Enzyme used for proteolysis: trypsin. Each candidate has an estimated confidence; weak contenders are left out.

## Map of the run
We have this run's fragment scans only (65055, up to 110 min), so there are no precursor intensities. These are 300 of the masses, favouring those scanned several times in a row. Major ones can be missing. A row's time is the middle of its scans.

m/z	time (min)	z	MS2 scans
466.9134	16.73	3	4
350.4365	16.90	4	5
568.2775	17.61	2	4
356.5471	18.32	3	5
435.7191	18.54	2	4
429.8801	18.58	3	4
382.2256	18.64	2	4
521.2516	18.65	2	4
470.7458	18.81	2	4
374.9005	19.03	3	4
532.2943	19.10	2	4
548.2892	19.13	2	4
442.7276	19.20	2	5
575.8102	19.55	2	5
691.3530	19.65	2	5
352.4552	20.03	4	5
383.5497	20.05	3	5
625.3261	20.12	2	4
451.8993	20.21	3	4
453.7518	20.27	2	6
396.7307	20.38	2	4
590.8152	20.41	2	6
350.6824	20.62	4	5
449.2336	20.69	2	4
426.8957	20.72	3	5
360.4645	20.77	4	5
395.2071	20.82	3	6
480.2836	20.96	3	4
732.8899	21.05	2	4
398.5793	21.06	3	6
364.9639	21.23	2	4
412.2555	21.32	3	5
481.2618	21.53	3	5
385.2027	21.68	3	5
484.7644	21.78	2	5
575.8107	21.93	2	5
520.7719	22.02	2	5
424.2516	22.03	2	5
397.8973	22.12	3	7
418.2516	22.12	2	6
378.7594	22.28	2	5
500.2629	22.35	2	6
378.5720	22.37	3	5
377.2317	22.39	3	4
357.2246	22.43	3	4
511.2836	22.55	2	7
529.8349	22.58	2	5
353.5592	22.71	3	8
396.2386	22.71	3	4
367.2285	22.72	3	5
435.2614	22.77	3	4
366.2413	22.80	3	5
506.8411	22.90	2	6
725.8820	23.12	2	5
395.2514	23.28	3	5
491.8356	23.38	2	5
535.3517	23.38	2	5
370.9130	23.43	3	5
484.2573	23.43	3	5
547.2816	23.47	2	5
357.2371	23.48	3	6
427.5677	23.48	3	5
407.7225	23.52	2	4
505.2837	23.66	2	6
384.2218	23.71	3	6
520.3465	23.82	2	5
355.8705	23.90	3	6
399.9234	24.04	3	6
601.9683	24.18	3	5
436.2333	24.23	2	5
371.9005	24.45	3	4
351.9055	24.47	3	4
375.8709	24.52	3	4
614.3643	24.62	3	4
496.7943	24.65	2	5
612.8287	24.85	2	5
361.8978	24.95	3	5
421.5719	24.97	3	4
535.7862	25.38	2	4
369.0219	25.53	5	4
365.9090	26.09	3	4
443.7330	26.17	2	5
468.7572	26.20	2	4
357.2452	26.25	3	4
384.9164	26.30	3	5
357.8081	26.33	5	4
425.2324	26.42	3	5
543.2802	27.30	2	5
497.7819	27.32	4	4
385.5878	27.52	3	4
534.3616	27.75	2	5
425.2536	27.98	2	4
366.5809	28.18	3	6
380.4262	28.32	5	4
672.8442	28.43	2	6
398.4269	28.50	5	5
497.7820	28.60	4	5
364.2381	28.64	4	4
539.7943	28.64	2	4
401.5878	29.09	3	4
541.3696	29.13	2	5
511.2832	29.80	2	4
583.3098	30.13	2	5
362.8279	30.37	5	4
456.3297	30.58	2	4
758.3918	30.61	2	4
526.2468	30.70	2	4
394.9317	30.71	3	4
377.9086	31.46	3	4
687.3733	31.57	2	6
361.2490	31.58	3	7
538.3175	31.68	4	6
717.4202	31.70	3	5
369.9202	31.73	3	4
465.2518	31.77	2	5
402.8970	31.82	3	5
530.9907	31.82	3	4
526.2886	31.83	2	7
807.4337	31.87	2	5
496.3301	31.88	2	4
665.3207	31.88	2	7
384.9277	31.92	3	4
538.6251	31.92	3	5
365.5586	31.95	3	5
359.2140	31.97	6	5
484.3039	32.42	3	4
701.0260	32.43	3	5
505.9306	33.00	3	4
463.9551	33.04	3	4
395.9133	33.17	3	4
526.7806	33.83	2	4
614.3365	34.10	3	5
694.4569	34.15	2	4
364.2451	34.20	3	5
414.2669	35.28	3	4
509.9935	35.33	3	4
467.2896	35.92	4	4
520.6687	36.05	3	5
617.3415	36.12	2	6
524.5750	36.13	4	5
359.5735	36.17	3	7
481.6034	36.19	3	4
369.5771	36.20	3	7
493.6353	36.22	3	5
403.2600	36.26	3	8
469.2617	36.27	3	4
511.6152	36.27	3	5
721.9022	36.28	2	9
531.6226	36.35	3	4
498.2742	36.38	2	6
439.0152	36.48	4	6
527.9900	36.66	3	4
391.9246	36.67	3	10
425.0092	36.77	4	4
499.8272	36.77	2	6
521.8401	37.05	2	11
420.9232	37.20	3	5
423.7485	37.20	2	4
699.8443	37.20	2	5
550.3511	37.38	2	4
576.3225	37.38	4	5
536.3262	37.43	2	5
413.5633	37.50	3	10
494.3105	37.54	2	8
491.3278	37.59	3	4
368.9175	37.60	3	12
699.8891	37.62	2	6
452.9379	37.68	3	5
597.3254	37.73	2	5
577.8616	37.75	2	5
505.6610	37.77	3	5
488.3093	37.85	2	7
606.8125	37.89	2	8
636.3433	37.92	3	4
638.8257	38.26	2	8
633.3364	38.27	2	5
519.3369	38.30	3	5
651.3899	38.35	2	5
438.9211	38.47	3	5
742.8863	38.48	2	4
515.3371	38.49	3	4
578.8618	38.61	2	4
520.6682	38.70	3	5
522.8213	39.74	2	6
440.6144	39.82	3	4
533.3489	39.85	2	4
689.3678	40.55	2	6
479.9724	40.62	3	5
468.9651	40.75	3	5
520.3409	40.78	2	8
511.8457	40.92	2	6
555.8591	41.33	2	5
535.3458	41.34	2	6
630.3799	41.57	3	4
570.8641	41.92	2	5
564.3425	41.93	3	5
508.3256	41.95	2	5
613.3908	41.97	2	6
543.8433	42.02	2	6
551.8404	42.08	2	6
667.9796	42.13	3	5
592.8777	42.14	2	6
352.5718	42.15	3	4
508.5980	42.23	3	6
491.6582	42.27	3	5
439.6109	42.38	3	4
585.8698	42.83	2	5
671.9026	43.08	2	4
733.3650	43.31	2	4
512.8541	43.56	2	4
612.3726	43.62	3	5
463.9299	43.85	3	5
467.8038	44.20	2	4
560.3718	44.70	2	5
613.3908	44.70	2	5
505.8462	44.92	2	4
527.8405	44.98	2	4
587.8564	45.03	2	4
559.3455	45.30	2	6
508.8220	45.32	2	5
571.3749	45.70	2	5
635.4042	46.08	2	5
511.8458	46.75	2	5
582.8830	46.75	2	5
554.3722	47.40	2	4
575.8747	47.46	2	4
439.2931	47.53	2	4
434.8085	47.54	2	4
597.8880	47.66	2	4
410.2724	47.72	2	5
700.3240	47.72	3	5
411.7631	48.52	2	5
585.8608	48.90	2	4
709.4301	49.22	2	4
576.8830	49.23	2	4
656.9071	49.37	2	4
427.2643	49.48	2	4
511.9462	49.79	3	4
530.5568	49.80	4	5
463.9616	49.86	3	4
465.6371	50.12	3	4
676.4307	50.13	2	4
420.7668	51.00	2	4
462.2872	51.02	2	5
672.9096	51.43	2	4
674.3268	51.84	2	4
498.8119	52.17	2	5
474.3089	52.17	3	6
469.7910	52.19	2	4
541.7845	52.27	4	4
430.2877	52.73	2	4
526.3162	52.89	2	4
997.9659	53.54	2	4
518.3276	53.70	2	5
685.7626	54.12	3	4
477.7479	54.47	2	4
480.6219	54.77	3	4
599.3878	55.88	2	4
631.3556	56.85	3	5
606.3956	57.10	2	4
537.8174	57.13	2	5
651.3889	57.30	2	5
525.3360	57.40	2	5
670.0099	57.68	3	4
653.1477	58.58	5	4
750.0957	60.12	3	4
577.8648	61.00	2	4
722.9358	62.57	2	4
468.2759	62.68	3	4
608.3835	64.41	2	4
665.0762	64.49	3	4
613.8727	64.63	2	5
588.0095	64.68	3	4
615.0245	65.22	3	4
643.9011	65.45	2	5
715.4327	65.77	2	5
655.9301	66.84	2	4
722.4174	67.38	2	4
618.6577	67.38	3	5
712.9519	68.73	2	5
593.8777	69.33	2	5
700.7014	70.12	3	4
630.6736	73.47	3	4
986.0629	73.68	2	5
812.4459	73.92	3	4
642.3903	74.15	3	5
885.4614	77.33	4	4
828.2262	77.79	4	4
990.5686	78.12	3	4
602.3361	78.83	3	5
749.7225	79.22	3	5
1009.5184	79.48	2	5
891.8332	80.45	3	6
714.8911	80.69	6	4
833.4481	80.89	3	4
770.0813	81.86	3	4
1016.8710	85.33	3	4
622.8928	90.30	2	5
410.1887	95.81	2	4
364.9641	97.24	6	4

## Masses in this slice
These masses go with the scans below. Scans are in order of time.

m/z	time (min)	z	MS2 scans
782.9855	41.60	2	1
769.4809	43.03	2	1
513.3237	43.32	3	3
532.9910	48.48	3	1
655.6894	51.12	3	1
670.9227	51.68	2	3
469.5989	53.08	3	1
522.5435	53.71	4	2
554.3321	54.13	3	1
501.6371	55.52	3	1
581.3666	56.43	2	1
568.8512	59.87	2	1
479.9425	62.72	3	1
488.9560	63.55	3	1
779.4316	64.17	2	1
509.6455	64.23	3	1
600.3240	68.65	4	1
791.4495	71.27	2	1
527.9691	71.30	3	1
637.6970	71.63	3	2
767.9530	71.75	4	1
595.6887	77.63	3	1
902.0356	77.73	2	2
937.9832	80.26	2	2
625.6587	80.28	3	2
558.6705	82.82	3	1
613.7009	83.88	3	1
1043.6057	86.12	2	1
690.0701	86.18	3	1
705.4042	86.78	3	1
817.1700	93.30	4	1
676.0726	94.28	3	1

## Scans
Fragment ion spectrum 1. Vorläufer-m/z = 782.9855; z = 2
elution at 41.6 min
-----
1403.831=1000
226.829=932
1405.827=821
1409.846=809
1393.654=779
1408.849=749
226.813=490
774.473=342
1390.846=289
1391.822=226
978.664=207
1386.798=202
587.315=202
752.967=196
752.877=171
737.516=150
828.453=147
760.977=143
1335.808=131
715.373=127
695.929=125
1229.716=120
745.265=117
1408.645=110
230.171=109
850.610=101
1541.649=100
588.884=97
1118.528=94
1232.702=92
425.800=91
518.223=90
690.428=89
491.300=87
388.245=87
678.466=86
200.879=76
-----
Sequence: (tmtpro)-K(tmtpro)IQPTVDR, probability 99%
Peak annotations: y5 587.315, y6 715.373, y7 828.453, b1 737.516, b2 850.610, b3 978.664, b5²⁺ 588.884, b7 1390.846, b7²⁺ 695.929, parent-NH3²⁺ 774.473

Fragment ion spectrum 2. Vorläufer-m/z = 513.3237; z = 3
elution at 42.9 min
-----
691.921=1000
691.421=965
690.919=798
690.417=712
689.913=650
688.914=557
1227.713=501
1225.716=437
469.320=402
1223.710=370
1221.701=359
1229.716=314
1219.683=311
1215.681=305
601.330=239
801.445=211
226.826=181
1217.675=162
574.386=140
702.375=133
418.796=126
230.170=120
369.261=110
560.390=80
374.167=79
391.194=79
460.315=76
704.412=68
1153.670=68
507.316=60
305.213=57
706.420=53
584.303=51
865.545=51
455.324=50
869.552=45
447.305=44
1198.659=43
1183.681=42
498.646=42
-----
Sequence: (tmtpro)-K(tmtpro)VTPISER, probability 99%
Peak annotations: y3 391.194, y5 601.330, y6 702.375, y7 801.445, b1²⁺ 369.261, b2²⁺ 418.796, b3²⁺ 469.320, b5²⁺ 574.386, y3-NH3 374.167, y5-NH3 584.303, b3-H2O²⁺ 460.315, parent-H2O³⁺ 507.316, cleaved tag 305.213

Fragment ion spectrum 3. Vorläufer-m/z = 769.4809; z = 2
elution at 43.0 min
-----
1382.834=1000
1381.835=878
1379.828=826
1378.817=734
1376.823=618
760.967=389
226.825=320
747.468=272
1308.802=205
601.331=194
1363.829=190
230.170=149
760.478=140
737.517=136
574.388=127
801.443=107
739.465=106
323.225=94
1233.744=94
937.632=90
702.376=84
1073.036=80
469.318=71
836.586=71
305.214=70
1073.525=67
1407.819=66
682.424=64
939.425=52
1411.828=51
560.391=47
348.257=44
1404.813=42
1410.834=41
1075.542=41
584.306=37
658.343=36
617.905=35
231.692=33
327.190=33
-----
The same neutral mass as scan 2, in a different charge state and at about the same time. Recurring here: that scan's b5²⁺, y5, y6 and y7.
Sequence: (tmtpro)-K(tmtpro)VTPISER, probability 99%
Peak annotations: y5 601.331, y6 702.376, y7 801.443, b1 737.517, b2 836.586, b3 937.632, b5²⁺ 574.388, b6²⁺ 617.905, b7²⁺ 682.424, y5-NH3 584.306, parent-H2O²⁺ 760.478, parent-NH3²⁺ 760.967, cleaved tag 305.214

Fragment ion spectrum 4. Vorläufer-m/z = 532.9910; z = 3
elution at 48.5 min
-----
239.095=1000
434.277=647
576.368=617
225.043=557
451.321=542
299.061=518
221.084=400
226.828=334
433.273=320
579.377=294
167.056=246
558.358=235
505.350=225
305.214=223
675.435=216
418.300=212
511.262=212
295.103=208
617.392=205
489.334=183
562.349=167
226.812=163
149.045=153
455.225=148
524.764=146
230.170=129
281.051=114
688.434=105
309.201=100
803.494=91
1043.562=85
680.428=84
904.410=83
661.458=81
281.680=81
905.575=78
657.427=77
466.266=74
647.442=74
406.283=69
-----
Sequence: (tmtpro)-IASVQNTQK(tmtpro), probability 99%
Peak annotations: y1 451.321, y2 579.377, y3 680.428, b1 418.300, b2 489.334, b3 576.368, b4 675.435, b5 803.494, y2-NH3 562.349, y2-NH3²⁺ 281.680, b3-H2O 558.358, b4-H2O 657.427, a4 647.442, cleaved tag 305.214

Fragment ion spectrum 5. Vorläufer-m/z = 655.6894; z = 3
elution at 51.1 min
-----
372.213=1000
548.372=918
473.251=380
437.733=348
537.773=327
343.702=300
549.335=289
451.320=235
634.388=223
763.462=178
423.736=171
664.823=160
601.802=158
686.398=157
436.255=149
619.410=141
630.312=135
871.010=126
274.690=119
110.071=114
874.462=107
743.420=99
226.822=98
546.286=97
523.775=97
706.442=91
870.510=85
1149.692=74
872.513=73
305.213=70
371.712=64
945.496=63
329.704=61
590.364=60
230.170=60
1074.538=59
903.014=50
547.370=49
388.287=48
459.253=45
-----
Sequence: (tmtpro)-MLHGMAEQGSAPK(tmtpro), probability 99%
Peak annotations: y1 451.320, y2 548.372, y2²⁺ 274.690, y3 619.410, y4 706.442, y5 763.462, b1 436.255, b2 549.335, b3 686.398, b3²⁺ 343.702, b4 743.420, b4²⁺ 372.213, b5 874.462, b5²⁺ 437.733, b6 945.496, b6²⁺ 473.251, b7 1074.538, b7²⁺ 537.773, b8²⁺ 601.802, b9²⁺ 630.312, b10-H2O²⁺ 664.823, imm(H) 110.071, cleaved tag 305.213

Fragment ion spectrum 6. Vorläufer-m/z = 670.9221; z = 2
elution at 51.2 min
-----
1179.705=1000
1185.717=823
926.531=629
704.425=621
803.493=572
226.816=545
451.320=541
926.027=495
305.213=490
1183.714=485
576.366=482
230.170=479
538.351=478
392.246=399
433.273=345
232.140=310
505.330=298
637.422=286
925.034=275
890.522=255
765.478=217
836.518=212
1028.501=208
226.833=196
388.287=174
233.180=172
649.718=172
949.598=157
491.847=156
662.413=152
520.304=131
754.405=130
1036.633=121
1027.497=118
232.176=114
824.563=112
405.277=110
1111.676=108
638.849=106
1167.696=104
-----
Sequence: (tmtpro)-SLAQVSK(tmtpro), probability 99%
Peak annotations: y1 451.320, y2 538.351, y3 637.422, y4 765.478, y5 836.518, y6 949.598, b1 392.246, b2 505.330, b3 576.366, b4 704.425, b5 803.493, b6 890.522, parent-NH3²⁺ 662.413, cleaved tag 305.213

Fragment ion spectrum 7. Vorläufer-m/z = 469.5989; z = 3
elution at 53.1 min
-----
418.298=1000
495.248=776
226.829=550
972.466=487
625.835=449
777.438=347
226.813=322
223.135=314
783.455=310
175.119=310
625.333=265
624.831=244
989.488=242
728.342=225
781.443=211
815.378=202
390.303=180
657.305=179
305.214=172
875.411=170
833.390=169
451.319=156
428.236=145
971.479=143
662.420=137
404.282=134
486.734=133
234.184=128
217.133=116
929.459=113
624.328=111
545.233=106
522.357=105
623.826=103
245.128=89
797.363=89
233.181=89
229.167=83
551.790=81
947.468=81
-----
Sequence: (tmtpro)-LPFANDNRR, probability 75%; or another sequence or form, probability 25%
Peak annotations: y1 175.119, y3²⁺ 223.135, y8 989.488, y8²⁺ 495.248, b1 418.298, b3 662.420, y3-NH3 428.236, y5-NH3 657.305, y6-NH3 728.342, y7-NH3 875.411, y8-H2O 971.479, y8-NH3 972.466, y8-NH3²⁺ 486.734, a1 390.303, int. PF-CO 217.133, int. PF 245.128, int. PFAND 545.233, cleaved tag 305.214

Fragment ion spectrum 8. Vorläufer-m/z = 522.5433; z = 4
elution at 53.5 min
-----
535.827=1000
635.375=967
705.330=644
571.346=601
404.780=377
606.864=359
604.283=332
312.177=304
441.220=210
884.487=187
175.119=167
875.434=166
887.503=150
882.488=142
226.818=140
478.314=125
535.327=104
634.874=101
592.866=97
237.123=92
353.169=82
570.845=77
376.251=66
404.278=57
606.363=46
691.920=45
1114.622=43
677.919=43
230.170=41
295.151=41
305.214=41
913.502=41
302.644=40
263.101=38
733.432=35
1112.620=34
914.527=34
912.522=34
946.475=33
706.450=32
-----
Sequence: (tmtpro)-AK(tmtpro)FDAAGITYEHR, probability 99%
Peak annotations: y1 175.119, y2 312.177, y3 441.220, y4 604.283, y4²⁺ 302.644, y5 705.330, y5²⁺ 353.169, y7 875.434, y8 946.475, b1 376.251, b2²⁺ 404.780, b3²⁺ 478.314, b4²⁺ 535.827, b5²⁺ 571.346, b6²⁺ 606.864, b7²⁺ 635.375, b8²⁺ 691.920, y2-NH3 295.151, b9-H2O²⁺ 733.432, int. FD 263.101, cleaved tag 305.214

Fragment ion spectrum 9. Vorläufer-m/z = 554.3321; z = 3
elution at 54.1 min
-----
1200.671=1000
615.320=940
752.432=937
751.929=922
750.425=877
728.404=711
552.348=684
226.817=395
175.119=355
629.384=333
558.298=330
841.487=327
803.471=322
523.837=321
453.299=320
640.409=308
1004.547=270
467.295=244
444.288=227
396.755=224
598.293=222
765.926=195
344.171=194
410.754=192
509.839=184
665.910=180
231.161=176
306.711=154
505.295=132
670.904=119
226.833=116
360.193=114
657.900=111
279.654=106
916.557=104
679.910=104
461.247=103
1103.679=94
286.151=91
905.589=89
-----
Sequence: (tmtpro)-RPVYILGPGTQR, probability 99%
Peak annotations: y1 175.119, y4 461.247, y5 558.298, y5²⁺ 279.654, y6 615.320, y7 728.404, y8 841.487, y9 1004.547, y11 1200.671, b1²⁺ 231.161, b4²⁺ 410.754, b5²⁺ 467.295, b6²⁺ 523.837, b7 1103.679, b7²⁺ 552.348, b9²⁺ 629.384, b10²⁺ 679.910, y2-NH3 286.151, y6-NH3 598.293, b3-NH3 640.409, b4-NH3 803.471, b5-NH3 916.557, b10-H2O²⁺ 670.904, int. PVY 360.193

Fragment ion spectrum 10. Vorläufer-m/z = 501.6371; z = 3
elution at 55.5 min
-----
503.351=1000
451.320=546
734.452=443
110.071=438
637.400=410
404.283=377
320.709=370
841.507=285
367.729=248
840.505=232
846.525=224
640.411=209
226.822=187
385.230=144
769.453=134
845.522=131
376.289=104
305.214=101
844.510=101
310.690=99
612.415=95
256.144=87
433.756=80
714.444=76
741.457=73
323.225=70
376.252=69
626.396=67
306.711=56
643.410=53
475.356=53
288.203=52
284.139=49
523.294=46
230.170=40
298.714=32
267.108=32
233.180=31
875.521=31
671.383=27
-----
Sequence: (tmtpro)-VVHEPWK(tmtpro), probability 99%
Peak annotations: y1 451.320, y2 637.400, y3 734.452, y3²⁺ 367.729, b1 404.283, b2 503.351, b3 640.411, b3²⁺ 320.709, b4 769.453, b4²⁺ 385.230, b5²⁺ 433.756, y2-NH3²⁺ 310.690, a1 376.289, a2 475.356, a3 612.415, a4 741.457, int. PW-CO 256.144, int. HE 267.108, int. PW 284.139, imm(H) 110.071, cleaved tag 305.214

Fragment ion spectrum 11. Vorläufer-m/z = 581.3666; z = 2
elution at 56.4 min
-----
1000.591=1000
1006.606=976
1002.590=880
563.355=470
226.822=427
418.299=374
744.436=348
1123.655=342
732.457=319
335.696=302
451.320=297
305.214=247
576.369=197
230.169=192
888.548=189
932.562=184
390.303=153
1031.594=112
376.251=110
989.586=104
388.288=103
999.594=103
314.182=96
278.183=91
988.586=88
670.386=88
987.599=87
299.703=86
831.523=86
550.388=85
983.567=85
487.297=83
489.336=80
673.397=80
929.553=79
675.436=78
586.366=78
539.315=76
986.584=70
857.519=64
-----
Sequence: (tmtpro)-IASVGVGVR, probability 99%
Peak annotations: y5 487.297, y6 586.366, y7 673.397, y8 744.436, b1 418.299, b2 489.336, b3 576.369, b4 675.436, b5 732.457, b6 831.523, b7 888.548, y3-NH3 314.182, a1 390.303, cleaved tag 305.214

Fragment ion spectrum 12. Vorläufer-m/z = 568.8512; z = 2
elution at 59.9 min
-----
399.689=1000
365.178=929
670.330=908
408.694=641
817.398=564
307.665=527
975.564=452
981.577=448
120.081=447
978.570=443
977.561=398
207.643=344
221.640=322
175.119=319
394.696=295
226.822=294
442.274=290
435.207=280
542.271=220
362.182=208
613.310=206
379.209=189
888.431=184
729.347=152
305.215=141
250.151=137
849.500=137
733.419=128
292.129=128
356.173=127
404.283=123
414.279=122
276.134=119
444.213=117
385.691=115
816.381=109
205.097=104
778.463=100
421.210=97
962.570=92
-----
Sequence: (tmtpro)-VSLSSALR, probability 90%
Peak annotations: y1 175.119, y7 733.419, b1 404.283, b5 778.463, b6 849.500, cleaved tag 305.215
Likely interfering peptide: (tmtpro)-HGDDSAFGAYFGR, charge 3, m/z 568.61; its peaks: y3 379.209, y4 542.271, y5 613.310, y6 670.330, b4 729.347, b5 816.381, y7 817.398, y8 888.431

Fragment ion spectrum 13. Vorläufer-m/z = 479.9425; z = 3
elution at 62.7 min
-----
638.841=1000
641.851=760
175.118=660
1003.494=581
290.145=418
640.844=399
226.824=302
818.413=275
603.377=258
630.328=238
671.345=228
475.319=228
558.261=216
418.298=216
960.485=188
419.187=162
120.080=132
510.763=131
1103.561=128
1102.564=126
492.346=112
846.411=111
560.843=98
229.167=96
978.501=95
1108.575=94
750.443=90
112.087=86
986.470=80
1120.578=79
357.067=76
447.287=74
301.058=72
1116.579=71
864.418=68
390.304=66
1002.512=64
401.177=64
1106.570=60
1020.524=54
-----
Sequence: (tmtpro)-IGQFLREDR, probability 99%
Peak annotations: y1 175.118, y2 290.145, y3 419.187, y8 1020.524, y8²⁺ 510.763, b1 418.298, b2 475.319, b3 603.377, b4 750.443, y3-H2O 401.177, y4-NH3 558.261, y5-NH3 671.345, y6-NH3 818.413, y8-H2O 1002.512, y8-NH3 1003.494, a1 390.304, imm(R-NH3) 112.087, imm(F) 120.080

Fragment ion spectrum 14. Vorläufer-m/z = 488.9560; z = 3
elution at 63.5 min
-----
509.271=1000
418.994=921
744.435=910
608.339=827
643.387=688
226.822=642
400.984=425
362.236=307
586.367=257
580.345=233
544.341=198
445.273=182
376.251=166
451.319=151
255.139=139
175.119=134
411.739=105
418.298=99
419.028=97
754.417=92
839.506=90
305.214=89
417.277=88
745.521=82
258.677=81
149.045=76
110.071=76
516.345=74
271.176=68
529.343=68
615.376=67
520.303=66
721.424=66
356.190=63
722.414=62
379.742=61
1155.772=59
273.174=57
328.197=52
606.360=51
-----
Sequence: (tmtpro)-GM(ox)VLTGGGALLR, probability 99%
Peak annotations: y1 175.119, y5 529.343, y6 586.367, y7 643.387, y8 744.435, b1 362.236, b2 509.271, b3 608.339, b4 721.424, y2-NH3 271.176, y9-H2O 839.506, b2-CH4SO 445.273, b3-CH4SO 544.341, a3 580.345, cleaved tag 305.214

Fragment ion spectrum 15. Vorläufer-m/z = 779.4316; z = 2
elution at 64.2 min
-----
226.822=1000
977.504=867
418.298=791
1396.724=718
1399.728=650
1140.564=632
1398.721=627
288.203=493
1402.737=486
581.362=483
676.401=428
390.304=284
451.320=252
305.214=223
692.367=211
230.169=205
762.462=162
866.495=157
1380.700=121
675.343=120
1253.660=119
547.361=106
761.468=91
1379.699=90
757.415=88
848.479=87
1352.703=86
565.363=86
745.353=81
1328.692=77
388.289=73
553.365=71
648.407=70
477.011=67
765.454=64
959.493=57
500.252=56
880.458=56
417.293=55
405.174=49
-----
Sequence: (tmtpro)-LYPSTPGYSLR, probability 99%
Peak annotations: y2 288.203, y6 692.367, y8 880.458, y9 977.504, y10 1140.564, b1 418.298, b2 581.362, b4 765.454, b5 866.495, y6-NH3 675.343, y9-H2O 959.493, b5-H2O 848.479, a1 390.304, a2 553.365, int. PGYS 405.174, cleaved tag 305.214

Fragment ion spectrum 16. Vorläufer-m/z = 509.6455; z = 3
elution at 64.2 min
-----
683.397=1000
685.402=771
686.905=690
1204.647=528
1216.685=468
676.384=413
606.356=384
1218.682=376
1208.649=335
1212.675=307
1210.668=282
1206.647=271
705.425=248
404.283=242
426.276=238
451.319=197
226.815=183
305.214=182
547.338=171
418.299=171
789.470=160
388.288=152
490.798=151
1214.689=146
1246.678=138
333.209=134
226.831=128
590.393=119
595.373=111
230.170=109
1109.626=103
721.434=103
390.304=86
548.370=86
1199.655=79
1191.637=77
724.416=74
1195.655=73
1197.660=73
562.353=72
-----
Sequence: (tmtpro)-IEELMK(tmtpro)R, probability 95%
Peak annotations: y4²⁺ 426.276, y5²⁺ 490.798, y6 1109.626, b1 418.299, b2 547.338, b3 676.384, b4 789.470, y2-NH3 590.393, y3-NH3 721.434, a1 390.304, cleaved tag 305.214

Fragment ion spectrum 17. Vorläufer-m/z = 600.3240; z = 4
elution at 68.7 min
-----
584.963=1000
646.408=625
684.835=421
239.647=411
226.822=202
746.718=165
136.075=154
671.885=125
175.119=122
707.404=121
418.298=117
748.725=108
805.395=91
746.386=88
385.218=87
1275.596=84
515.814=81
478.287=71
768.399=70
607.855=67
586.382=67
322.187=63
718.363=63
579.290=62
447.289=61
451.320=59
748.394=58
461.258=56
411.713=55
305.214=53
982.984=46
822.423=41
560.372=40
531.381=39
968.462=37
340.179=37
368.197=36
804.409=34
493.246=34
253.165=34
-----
Sequence: (tmtpro)-LLDIRDPSQAYSAADFRR, probability 99%
Peak annotations: y1 175.119, y3 478.287, y3²⁺ 239.647, y6²⁺ 368.197, y7 822.423, y7²⁺ 411.713, y8²⁺ 493.246, y12²⁺ 684.835, y15³⁺ 584.963, b1 418.298, b2 531.381, b3 646.408, b6²⁺ 515.814, b8²⁺ 607.855, b9²⁺ 671.885, b10²⁺ 707.404, y3-NH3 461.258, y6-NH3 718.363, y7-H2O 804.409, y7-NH3 805.395, y8-NH3 968.462, int. DIR 385.218, imm(Y) 136.075, cleaved tag 305.214

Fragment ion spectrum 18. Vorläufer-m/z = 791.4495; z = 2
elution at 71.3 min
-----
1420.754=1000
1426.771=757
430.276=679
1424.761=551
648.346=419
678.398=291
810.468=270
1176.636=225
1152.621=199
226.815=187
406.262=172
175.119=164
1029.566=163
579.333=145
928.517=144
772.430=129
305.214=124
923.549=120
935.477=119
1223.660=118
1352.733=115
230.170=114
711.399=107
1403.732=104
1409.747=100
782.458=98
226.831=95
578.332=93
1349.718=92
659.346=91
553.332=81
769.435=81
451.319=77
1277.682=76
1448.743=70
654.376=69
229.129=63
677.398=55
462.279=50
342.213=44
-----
Sequence: (tmtpro)-TFTGVLGGDAIAR, probability 99%
Peak annotations: y1 175.119, y4 430.276, y7 659.346, y8 772.430, y10 928.517, y11 1029.566, y12 1176.636, b1 406.262, b2 553.332, b3 654.376, b4 711.399, b5 810.468, b6 923.549, b9 1152.621, b10 1223.660, y2-NH3 229.129, y3-NH3 342.213, cleaved tag 305.214

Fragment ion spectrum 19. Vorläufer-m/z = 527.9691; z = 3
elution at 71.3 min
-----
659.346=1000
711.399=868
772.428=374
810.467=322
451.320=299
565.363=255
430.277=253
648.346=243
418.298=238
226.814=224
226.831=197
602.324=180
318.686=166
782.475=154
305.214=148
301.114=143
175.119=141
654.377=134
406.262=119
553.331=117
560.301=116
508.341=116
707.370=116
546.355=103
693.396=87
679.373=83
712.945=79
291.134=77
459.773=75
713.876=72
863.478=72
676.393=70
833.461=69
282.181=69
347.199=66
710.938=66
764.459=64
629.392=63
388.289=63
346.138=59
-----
The same neutral mass as scan 18, in a different charge state and at about the same time. The peaks in common include scan 18's b2, b3, b4, b5, y1, y4, y7 and y8.
Sequence: (tmtpro)-TFTGVLGGDAIAR, probability 99%
Peak annotations: y1 175.119, y4 430.277, y6 602.324, y7 659.346, y8 772.428, b1 406.262, b2 553.331, b3 654.377, b4 711.399, b5 810.467, a5 782.475, int. GGDA 301.114, cleaved tag 305.214

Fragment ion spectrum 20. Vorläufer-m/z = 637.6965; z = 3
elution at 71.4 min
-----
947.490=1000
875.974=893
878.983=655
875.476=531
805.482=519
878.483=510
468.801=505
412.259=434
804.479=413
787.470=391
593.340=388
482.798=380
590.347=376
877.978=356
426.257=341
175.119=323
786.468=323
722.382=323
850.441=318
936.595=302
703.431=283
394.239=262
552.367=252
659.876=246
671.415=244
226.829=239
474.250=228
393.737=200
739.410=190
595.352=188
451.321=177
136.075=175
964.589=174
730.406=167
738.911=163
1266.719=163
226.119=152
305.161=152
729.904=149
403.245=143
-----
Sequence: (tmtpro)-RGIGYLPQEASIFR, probability 99%
Peak annotations: y1 175.119, y5 593.340, y6 722.382, y7 850.441, y8 947.490, y8²⁺ 474.250, b5²⁺ 426.257, b6 964.589, b6²⁺ 482.798, b8²⁺ 595.352, b9²⁺ 659.876, b11²⁺ 738.911, y2-NH3 305.161, b4-NH3 671.415, b11-H2O²⁺ 729.904, a6 936.595, imm(Y) 136.075, b11-H2O²⁺+i 730.406, b11²⁺+i 739.410

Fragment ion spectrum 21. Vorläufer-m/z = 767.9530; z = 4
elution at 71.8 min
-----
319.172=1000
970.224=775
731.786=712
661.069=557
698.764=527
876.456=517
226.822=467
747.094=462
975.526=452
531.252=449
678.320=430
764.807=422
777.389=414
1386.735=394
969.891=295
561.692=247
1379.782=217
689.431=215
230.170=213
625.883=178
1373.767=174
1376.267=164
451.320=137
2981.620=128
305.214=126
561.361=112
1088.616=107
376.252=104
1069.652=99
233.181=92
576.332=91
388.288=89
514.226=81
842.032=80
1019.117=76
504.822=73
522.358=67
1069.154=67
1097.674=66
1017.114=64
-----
Sequence: (tmtpro)-AAEK(tmtpro)IEK(tmtpro)PSNIVVVFPDSGR, probability 99%
Peak annotations: y3 319.172, y5 531.252, y6 678.320, y7 777.389, y8 876.456, y9 975.526, y10 1088.616, y13 1386.735, b1 376.252, b3 576.332, b4²⁺ 504.822, b5²⁺ 561.361, b6²⁺ 625.883, b7²⁺ 842.032, b7³⁺ 561.692, b10³⁺ 661.069, b11³⁺ 698.764, b12³⁺ 731.786, b13³⁺ 764.807, y5-NH3 514.226, cleaved tag 305.214

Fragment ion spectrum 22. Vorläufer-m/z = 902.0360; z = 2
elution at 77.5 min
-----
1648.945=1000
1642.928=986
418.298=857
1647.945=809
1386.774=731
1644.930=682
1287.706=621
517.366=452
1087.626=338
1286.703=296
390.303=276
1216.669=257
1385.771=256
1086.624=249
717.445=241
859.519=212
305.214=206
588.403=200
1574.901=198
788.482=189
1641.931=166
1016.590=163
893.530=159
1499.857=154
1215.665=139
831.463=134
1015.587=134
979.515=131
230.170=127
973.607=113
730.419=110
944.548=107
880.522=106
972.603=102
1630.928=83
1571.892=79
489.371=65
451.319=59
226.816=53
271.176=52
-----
Sequence: (tmtpro)-LVAEAALTGAGTGVIR, probability 99%
Peak annotations: y8 730.419, y9 831.463, y10 944.548, y11 1015.587, y12 1086.624, y13 1215.665, y14 1286.703, y15 1385.771, b1 418.298, b2 517.366, b3 588.403, b4 717.445, b5 788.482, b6 859.519, b7 972.603, y2-NH3 271.176, a1 390.303, a2 489.371, cleaved tag 305.214, b7+i 973.607, y11+i 1016.590, y12+i 1087.626

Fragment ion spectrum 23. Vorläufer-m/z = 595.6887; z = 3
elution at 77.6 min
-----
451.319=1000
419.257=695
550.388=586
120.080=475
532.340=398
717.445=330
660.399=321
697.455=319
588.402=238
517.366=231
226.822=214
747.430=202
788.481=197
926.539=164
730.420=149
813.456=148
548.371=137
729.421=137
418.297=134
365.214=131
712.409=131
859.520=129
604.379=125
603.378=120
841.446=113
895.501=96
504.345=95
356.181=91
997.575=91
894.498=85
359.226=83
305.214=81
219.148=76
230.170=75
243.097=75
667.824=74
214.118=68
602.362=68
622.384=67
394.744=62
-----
Compared with scan 22, the neutral mass is about 18.01 Da lighter. Shared peaks include that scan's b1, b2, b3, b4, b5, b6 and y8. Shifted by that mass: scan 22's y9 to 813.456, y10 to 926.539, y11 to 997.575.
Sequence: (tmtpro)-LVAEAALT(-h2o)GAGTGVIR, probability 85%; or another sequence or form, probability 15%
Peak annotations: y6 602.362, y8 730.420, y9 813.456, y10 926.539, y11 997.575, b1 418.297, b2 517.366, b3 588.402, b4 717.445, b5 788.481, b6 859.520, y8-H2O 712.409, cleaved tag 305.214

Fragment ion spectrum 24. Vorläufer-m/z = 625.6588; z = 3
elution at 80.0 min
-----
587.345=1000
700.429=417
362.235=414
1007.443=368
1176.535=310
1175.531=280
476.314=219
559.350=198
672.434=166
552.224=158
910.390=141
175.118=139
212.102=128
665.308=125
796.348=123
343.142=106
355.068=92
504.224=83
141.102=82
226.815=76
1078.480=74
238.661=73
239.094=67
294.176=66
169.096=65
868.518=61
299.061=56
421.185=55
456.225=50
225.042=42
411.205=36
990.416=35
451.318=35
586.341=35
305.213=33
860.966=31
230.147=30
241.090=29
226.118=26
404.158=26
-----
Sequence: (tmtpro)-GPQLPAPNMLMMDR, probability 99%
Peak annotations: y1 175.118, y3 421.185, y4 552.224, y5 665.308, y6 796.348, y7 910.390, y8 1007.443, y8²⁺ 504.224, y9 1078.480, y10 1175.531, b1 362.235, b3 587.345, b4 700.429, b6 868.518, y3-NH3 404.158, y8-NH3 990.416, a3 559.350, a4 672.434, int. PA-CO 141.102, int. PA 169.096, int. PN 212.102, int. PQ 226.118, int. PNM 343.142, int. PNML 456.225, cleaved tag 305.213, y10+i 1176.535

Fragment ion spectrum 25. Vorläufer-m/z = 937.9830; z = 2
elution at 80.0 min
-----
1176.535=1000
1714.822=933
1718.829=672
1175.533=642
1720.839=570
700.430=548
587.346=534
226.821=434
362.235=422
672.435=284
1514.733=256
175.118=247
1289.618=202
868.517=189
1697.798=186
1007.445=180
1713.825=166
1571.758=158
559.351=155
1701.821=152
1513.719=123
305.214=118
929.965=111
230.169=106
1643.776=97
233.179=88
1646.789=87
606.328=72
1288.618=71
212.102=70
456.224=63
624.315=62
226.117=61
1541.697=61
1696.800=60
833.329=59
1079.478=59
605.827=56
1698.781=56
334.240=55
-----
The same neutral mass as scan 24, at another charge and at about the same time. Shared peaks include scan 24's b1, b3, b4, b6, y1, y8 and y10.
Sequence: (tmtpro)-GPQLPAPNMLMMDR, probability 90%
Peak annotations: y1 175.118, y8 1007.445, y10 1175.533, y11 1288.618, y13 1513.719, b1 362.235, b3 587.346, b4 700.430, b6 868.517, a1 334.240, a3 559.351, a4 672.435, int. PNML 456.224, int. PAPNML 624.315, cleaved tag 305.214

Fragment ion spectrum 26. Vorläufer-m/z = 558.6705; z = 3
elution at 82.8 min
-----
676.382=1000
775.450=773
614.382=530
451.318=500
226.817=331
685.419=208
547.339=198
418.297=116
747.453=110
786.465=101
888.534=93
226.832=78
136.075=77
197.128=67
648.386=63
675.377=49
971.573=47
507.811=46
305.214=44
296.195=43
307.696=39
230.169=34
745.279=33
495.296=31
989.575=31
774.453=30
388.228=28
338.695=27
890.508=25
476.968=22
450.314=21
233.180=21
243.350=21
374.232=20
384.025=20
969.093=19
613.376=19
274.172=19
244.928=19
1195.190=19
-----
Sequence: (tmtpro)-LEEVLTAYK(tmtpro), probability 99%
Peak annotations: y1 451.318, y2 614.382, y2²⁺ 307.696, y3 685.419, y4 786.465, b1 418.297, b2 547.339, b3 676.382, b4 775.450, b5 888.534, b6 989.575, b6-H2O 971.573, a3 648.386, a4 747.453, imm(Y) 136.075, cleaved tag 305.214

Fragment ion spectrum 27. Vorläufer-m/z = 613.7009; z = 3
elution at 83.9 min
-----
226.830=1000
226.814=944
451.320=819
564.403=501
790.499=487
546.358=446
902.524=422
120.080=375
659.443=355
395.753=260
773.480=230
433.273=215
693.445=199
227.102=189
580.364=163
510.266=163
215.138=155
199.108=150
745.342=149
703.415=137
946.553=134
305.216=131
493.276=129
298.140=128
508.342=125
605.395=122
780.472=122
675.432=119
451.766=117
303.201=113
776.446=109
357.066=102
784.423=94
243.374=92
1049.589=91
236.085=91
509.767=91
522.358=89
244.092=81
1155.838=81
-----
Sequence: (tmtpro)-QLLNEFPELK(tmtpro), probability 99%
Peak annotations: y1 451.320, y2 564.403, y3 693.445, y4 790.499, y4²⁺ 395.753, b1 433.273, b2 546.358, b3 659.443, b4 773.480, b5 902.524, b6 1049.589, y3-H2O 675.432, int. PE-CO 199.108, int. PE 227.102, int. NE 244.092, imm(F) 120.080, cleaved tag 305.216

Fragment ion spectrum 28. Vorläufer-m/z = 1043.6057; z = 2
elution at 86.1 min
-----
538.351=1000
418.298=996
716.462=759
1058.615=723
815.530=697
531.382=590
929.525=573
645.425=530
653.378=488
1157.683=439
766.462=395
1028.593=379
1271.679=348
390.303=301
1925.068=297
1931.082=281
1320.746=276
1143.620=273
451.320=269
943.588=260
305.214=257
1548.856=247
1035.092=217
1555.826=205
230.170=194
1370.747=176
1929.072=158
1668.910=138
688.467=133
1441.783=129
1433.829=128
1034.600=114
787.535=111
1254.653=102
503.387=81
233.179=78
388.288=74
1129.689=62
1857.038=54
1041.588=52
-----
Sequence: (tmtpro)-LINAVQDVYLDSK(tmtpro), probability 99%
Peak annotations: y1 451.320, y2 538.351, y3 653.378, y4 766.462, y5 929.525, y6 1028.593, y7 1143.620, y8 1271.679, y9 1370.747, y10 1441.783, y11 1555.826, y12 1668.910, b1 418.298, b2 531.382, b3 645.425, b4 716.462, b5 815.530, b6 943.588, b7 1058.615, b8 1157.683, b9 1320.746, b10 1433.829, b11 1548.856, y8-NH3 1254.653, b7-NH3 1041.588, a1 390.303, a2 503.387, a4 688.467, a5 787.535, a8 1129.689, parent-H2O²⁺ 1034.600, parent-NH3²⁺ 1035.092, cleaved tag 305.214

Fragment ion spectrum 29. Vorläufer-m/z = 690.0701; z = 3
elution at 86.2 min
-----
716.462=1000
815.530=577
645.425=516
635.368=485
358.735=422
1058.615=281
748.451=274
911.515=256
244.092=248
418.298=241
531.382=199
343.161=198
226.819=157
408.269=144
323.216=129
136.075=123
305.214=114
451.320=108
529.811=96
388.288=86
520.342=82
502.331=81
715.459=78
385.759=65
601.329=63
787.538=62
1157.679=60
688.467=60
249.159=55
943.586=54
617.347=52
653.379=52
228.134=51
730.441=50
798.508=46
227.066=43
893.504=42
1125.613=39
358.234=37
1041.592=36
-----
Relative to scan 28, the neutral mass is about 18.01 Da lighter. Shared peaks include that scan's b2, b3, b4, b5, b6, b7, b8 and y1. Moved by the same mass: scan 28's y2 to 520.342, y3 to 635.368, y4 to 748.451, y5 to 911.515, y7 to 1125.613.
Sequence: (tmtpro)-LINAVQDVYLDS(-h2o)K(tmtpro), probability 85%; or another sequence or form, probability 15%
Peak annotations: y1 451.320, y2 520.342, y3 635.368, y4 748.451, y5 911.515, y7 1125.613, b1 418.298, b2 531.382, b3 645.425, b4 716.462, b5 815.530, b6 943.586, b7 1058.615, b8 1157.679, y2-H2O 502.331, y4-H2O 730.441, y5-H2O 893.504, b5-NH3 798.508, b7-NH3 1041.592, a4 688.467, a5 787.538, int. IN 228.134, int. QD 244.092, int. VQD 343.161, imm(Y) 136.075, cleaved tag 305.214

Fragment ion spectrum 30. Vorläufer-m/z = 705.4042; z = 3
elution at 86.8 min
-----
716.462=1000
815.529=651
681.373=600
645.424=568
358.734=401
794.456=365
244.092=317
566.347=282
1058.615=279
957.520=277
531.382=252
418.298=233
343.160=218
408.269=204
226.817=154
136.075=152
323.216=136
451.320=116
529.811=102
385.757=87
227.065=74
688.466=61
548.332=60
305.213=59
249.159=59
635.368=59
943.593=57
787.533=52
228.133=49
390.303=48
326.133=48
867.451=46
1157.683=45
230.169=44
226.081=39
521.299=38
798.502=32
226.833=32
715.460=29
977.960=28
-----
Against scan 28, the neutral mass is about 27.99 Da heavier. Recurring here: that scan's b2, b3, b4, b5, b6, b7, b8 and y1. Shifted by that mass: scan 28's y2 to 566.347, y3 to 681.373, y4 to 794.456, y5 to 957.520.
Sequence: (tmtpro)-LINAVQDVYLDS(fo)K(tmtpro), probability 90%
Peak annotations: y1 451.320, y2 566.347, y3 681.373, y4 794.456, y5 957.520, b1 418.298, b2 531.382, b3 645.424, b4 716.462, b5 815.529, b6 943.593, b7 1058.615, b8 1157.683, y2-H2O 548.332, b5-NH3 798.502, a1 390.303, a4 688.466, a5 787.533, int. IN 228.133, int. QD 244.092, int. VQD 343.160, imm(Y) 136.075, cleaved tag 305.213

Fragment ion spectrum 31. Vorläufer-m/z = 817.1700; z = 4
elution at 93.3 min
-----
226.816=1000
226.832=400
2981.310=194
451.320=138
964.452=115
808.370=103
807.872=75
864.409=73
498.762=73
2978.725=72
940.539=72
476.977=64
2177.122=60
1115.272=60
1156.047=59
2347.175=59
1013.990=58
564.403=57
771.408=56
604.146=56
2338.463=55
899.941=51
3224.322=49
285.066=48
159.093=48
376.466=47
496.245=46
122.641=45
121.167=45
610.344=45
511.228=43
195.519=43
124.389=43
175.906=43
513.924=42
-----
Sequence: (tmtpro)-ANSGHPGAPMGM(ox)ADIAEVLWNDFLK(tmtpro), probability 50%; or (tmtpro)-ANSGHPGAPM(ox)GMADIAEVLWNDFLK(tmtpro), probability 40%
Peak annotations, assuming the first: y1 451.320, y2 564.403, y5 940.539, b5 771.408, b8²⁺ 498.762, b14²⁺ 807.872, b15²⁺ 864.409, b16²⁺ 899.941, b17²⁺ 964.452, b18²⁺ 1013.990, imm(W) 159.093, b14²⁺+i 808.370

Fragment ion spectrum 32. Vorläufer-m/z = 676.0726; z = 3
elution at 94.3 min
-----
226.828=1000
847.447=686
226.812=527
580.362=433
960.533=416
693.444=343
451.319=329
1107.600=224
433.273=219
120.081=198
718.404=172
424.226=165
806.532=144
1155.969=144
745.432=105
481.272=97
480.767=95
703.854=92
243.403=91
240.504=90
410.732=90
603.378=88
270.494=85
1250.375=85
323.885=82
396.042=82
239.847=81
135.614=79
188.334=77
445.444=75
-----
Sequence: (tmtpro)-QIGDEIFLLLEK(tmtpro), probability 99%
Peak annotations: y1 451.319, y2 580.362, y3 693.444, y4 806.532, b1 433.273, b3 603.378, b4 718.404, b5 847.447, b6 960.533, b7 1107.600, imm(F) 120.081

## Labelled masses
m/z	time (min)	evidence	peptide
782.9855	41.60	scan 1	(tmtpro)-K(tmtpro)IQPTVDR
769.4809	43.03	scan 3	(tmtpro)-K(tmtpro)VTPISER
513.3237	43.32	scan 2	(tmtpro)-K(tmtpro)VTPISER
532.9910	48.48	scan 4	(tmtpro)-IASVQNTQK(tmtpro)
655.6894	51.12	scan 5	(tmtpro)-MLHGMAEQGSAPK(tmtpro)
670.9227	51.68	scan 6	(tmtpro)-SLAQVSK(tmtpro)
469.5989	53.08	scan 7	(tmtpro)-LPFANDNRR (uncertain)
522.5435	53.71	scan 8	(tmtpro)-AK(tmtpro)FDAAGITYEHR
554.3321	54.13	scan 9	(tmtpro)-RPVYILGPGTQR
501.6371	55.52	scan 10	(tmtpro)-VVHEPWK(tmtpro)
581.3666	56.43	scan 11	(tmtpro)-IASVGVGVR
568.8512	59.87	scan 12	(tmtpro)-VSLSSALR
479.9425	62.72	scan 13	(tmtpro)-IGQFLREDR
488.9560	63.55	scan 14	(tmtpro)-GM(ox)VLTGGGALLR
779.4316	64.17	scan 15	(tmtpro)-LYPSTPGYSLR
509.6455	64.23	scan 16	(tmtpro)-IEELMK(tmtpro)R
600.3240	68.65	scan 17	(tmtpro)-LLDIRDPSQAYSAADFRR
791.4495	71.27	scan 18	(tmtpro)-TFTGVLGGDAIAR
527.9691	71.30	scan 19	(tmtpro)-TFTGVLGGDAIAR
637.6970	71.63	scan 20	(tmtpro)-RGIGYLPQEASIFR
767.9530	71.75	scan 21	(tmtpro)-AAEK(tmtpro)IEK(tmtpro)PSNIVVVFPDSGR
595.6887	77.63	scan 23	(tmtpro)-LVAEAALT(-h2o)GAGTGVIR
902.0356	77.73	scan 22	(tmtpro)-LVAEAALTGAGTGVIR
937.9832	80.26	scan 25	(tmtpro)-GPQLPAPNMLMMDR
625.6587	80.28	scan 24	(tmtpro)-GPQLPAPNMLMMDR
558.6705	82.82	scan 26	(tmtpro)-LEEVLTAYK(tmtpro)
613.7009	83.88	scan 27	(tmtpro)-QLLNEFPELK(tmtpro)
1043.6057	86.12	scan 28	(tmtpro)-LINAVQDVYLDSK(tmtpro)
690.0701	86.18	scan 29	(tmtpro)-LINAVQDVYLDS(-h2o)K(tmtpro)
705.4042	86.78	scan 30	(tmtpro)-LINAVQDVYLDS(fo)K(tmtpro)
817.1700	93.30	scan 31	(tmtpro)-ANSGHPGAPMGM(ox)ADIAEVLWNDFLK(tmtpro) (site uncertain)
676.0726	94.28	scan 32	(tmtpro)-QIGDEIFLLLEK(tmtpro)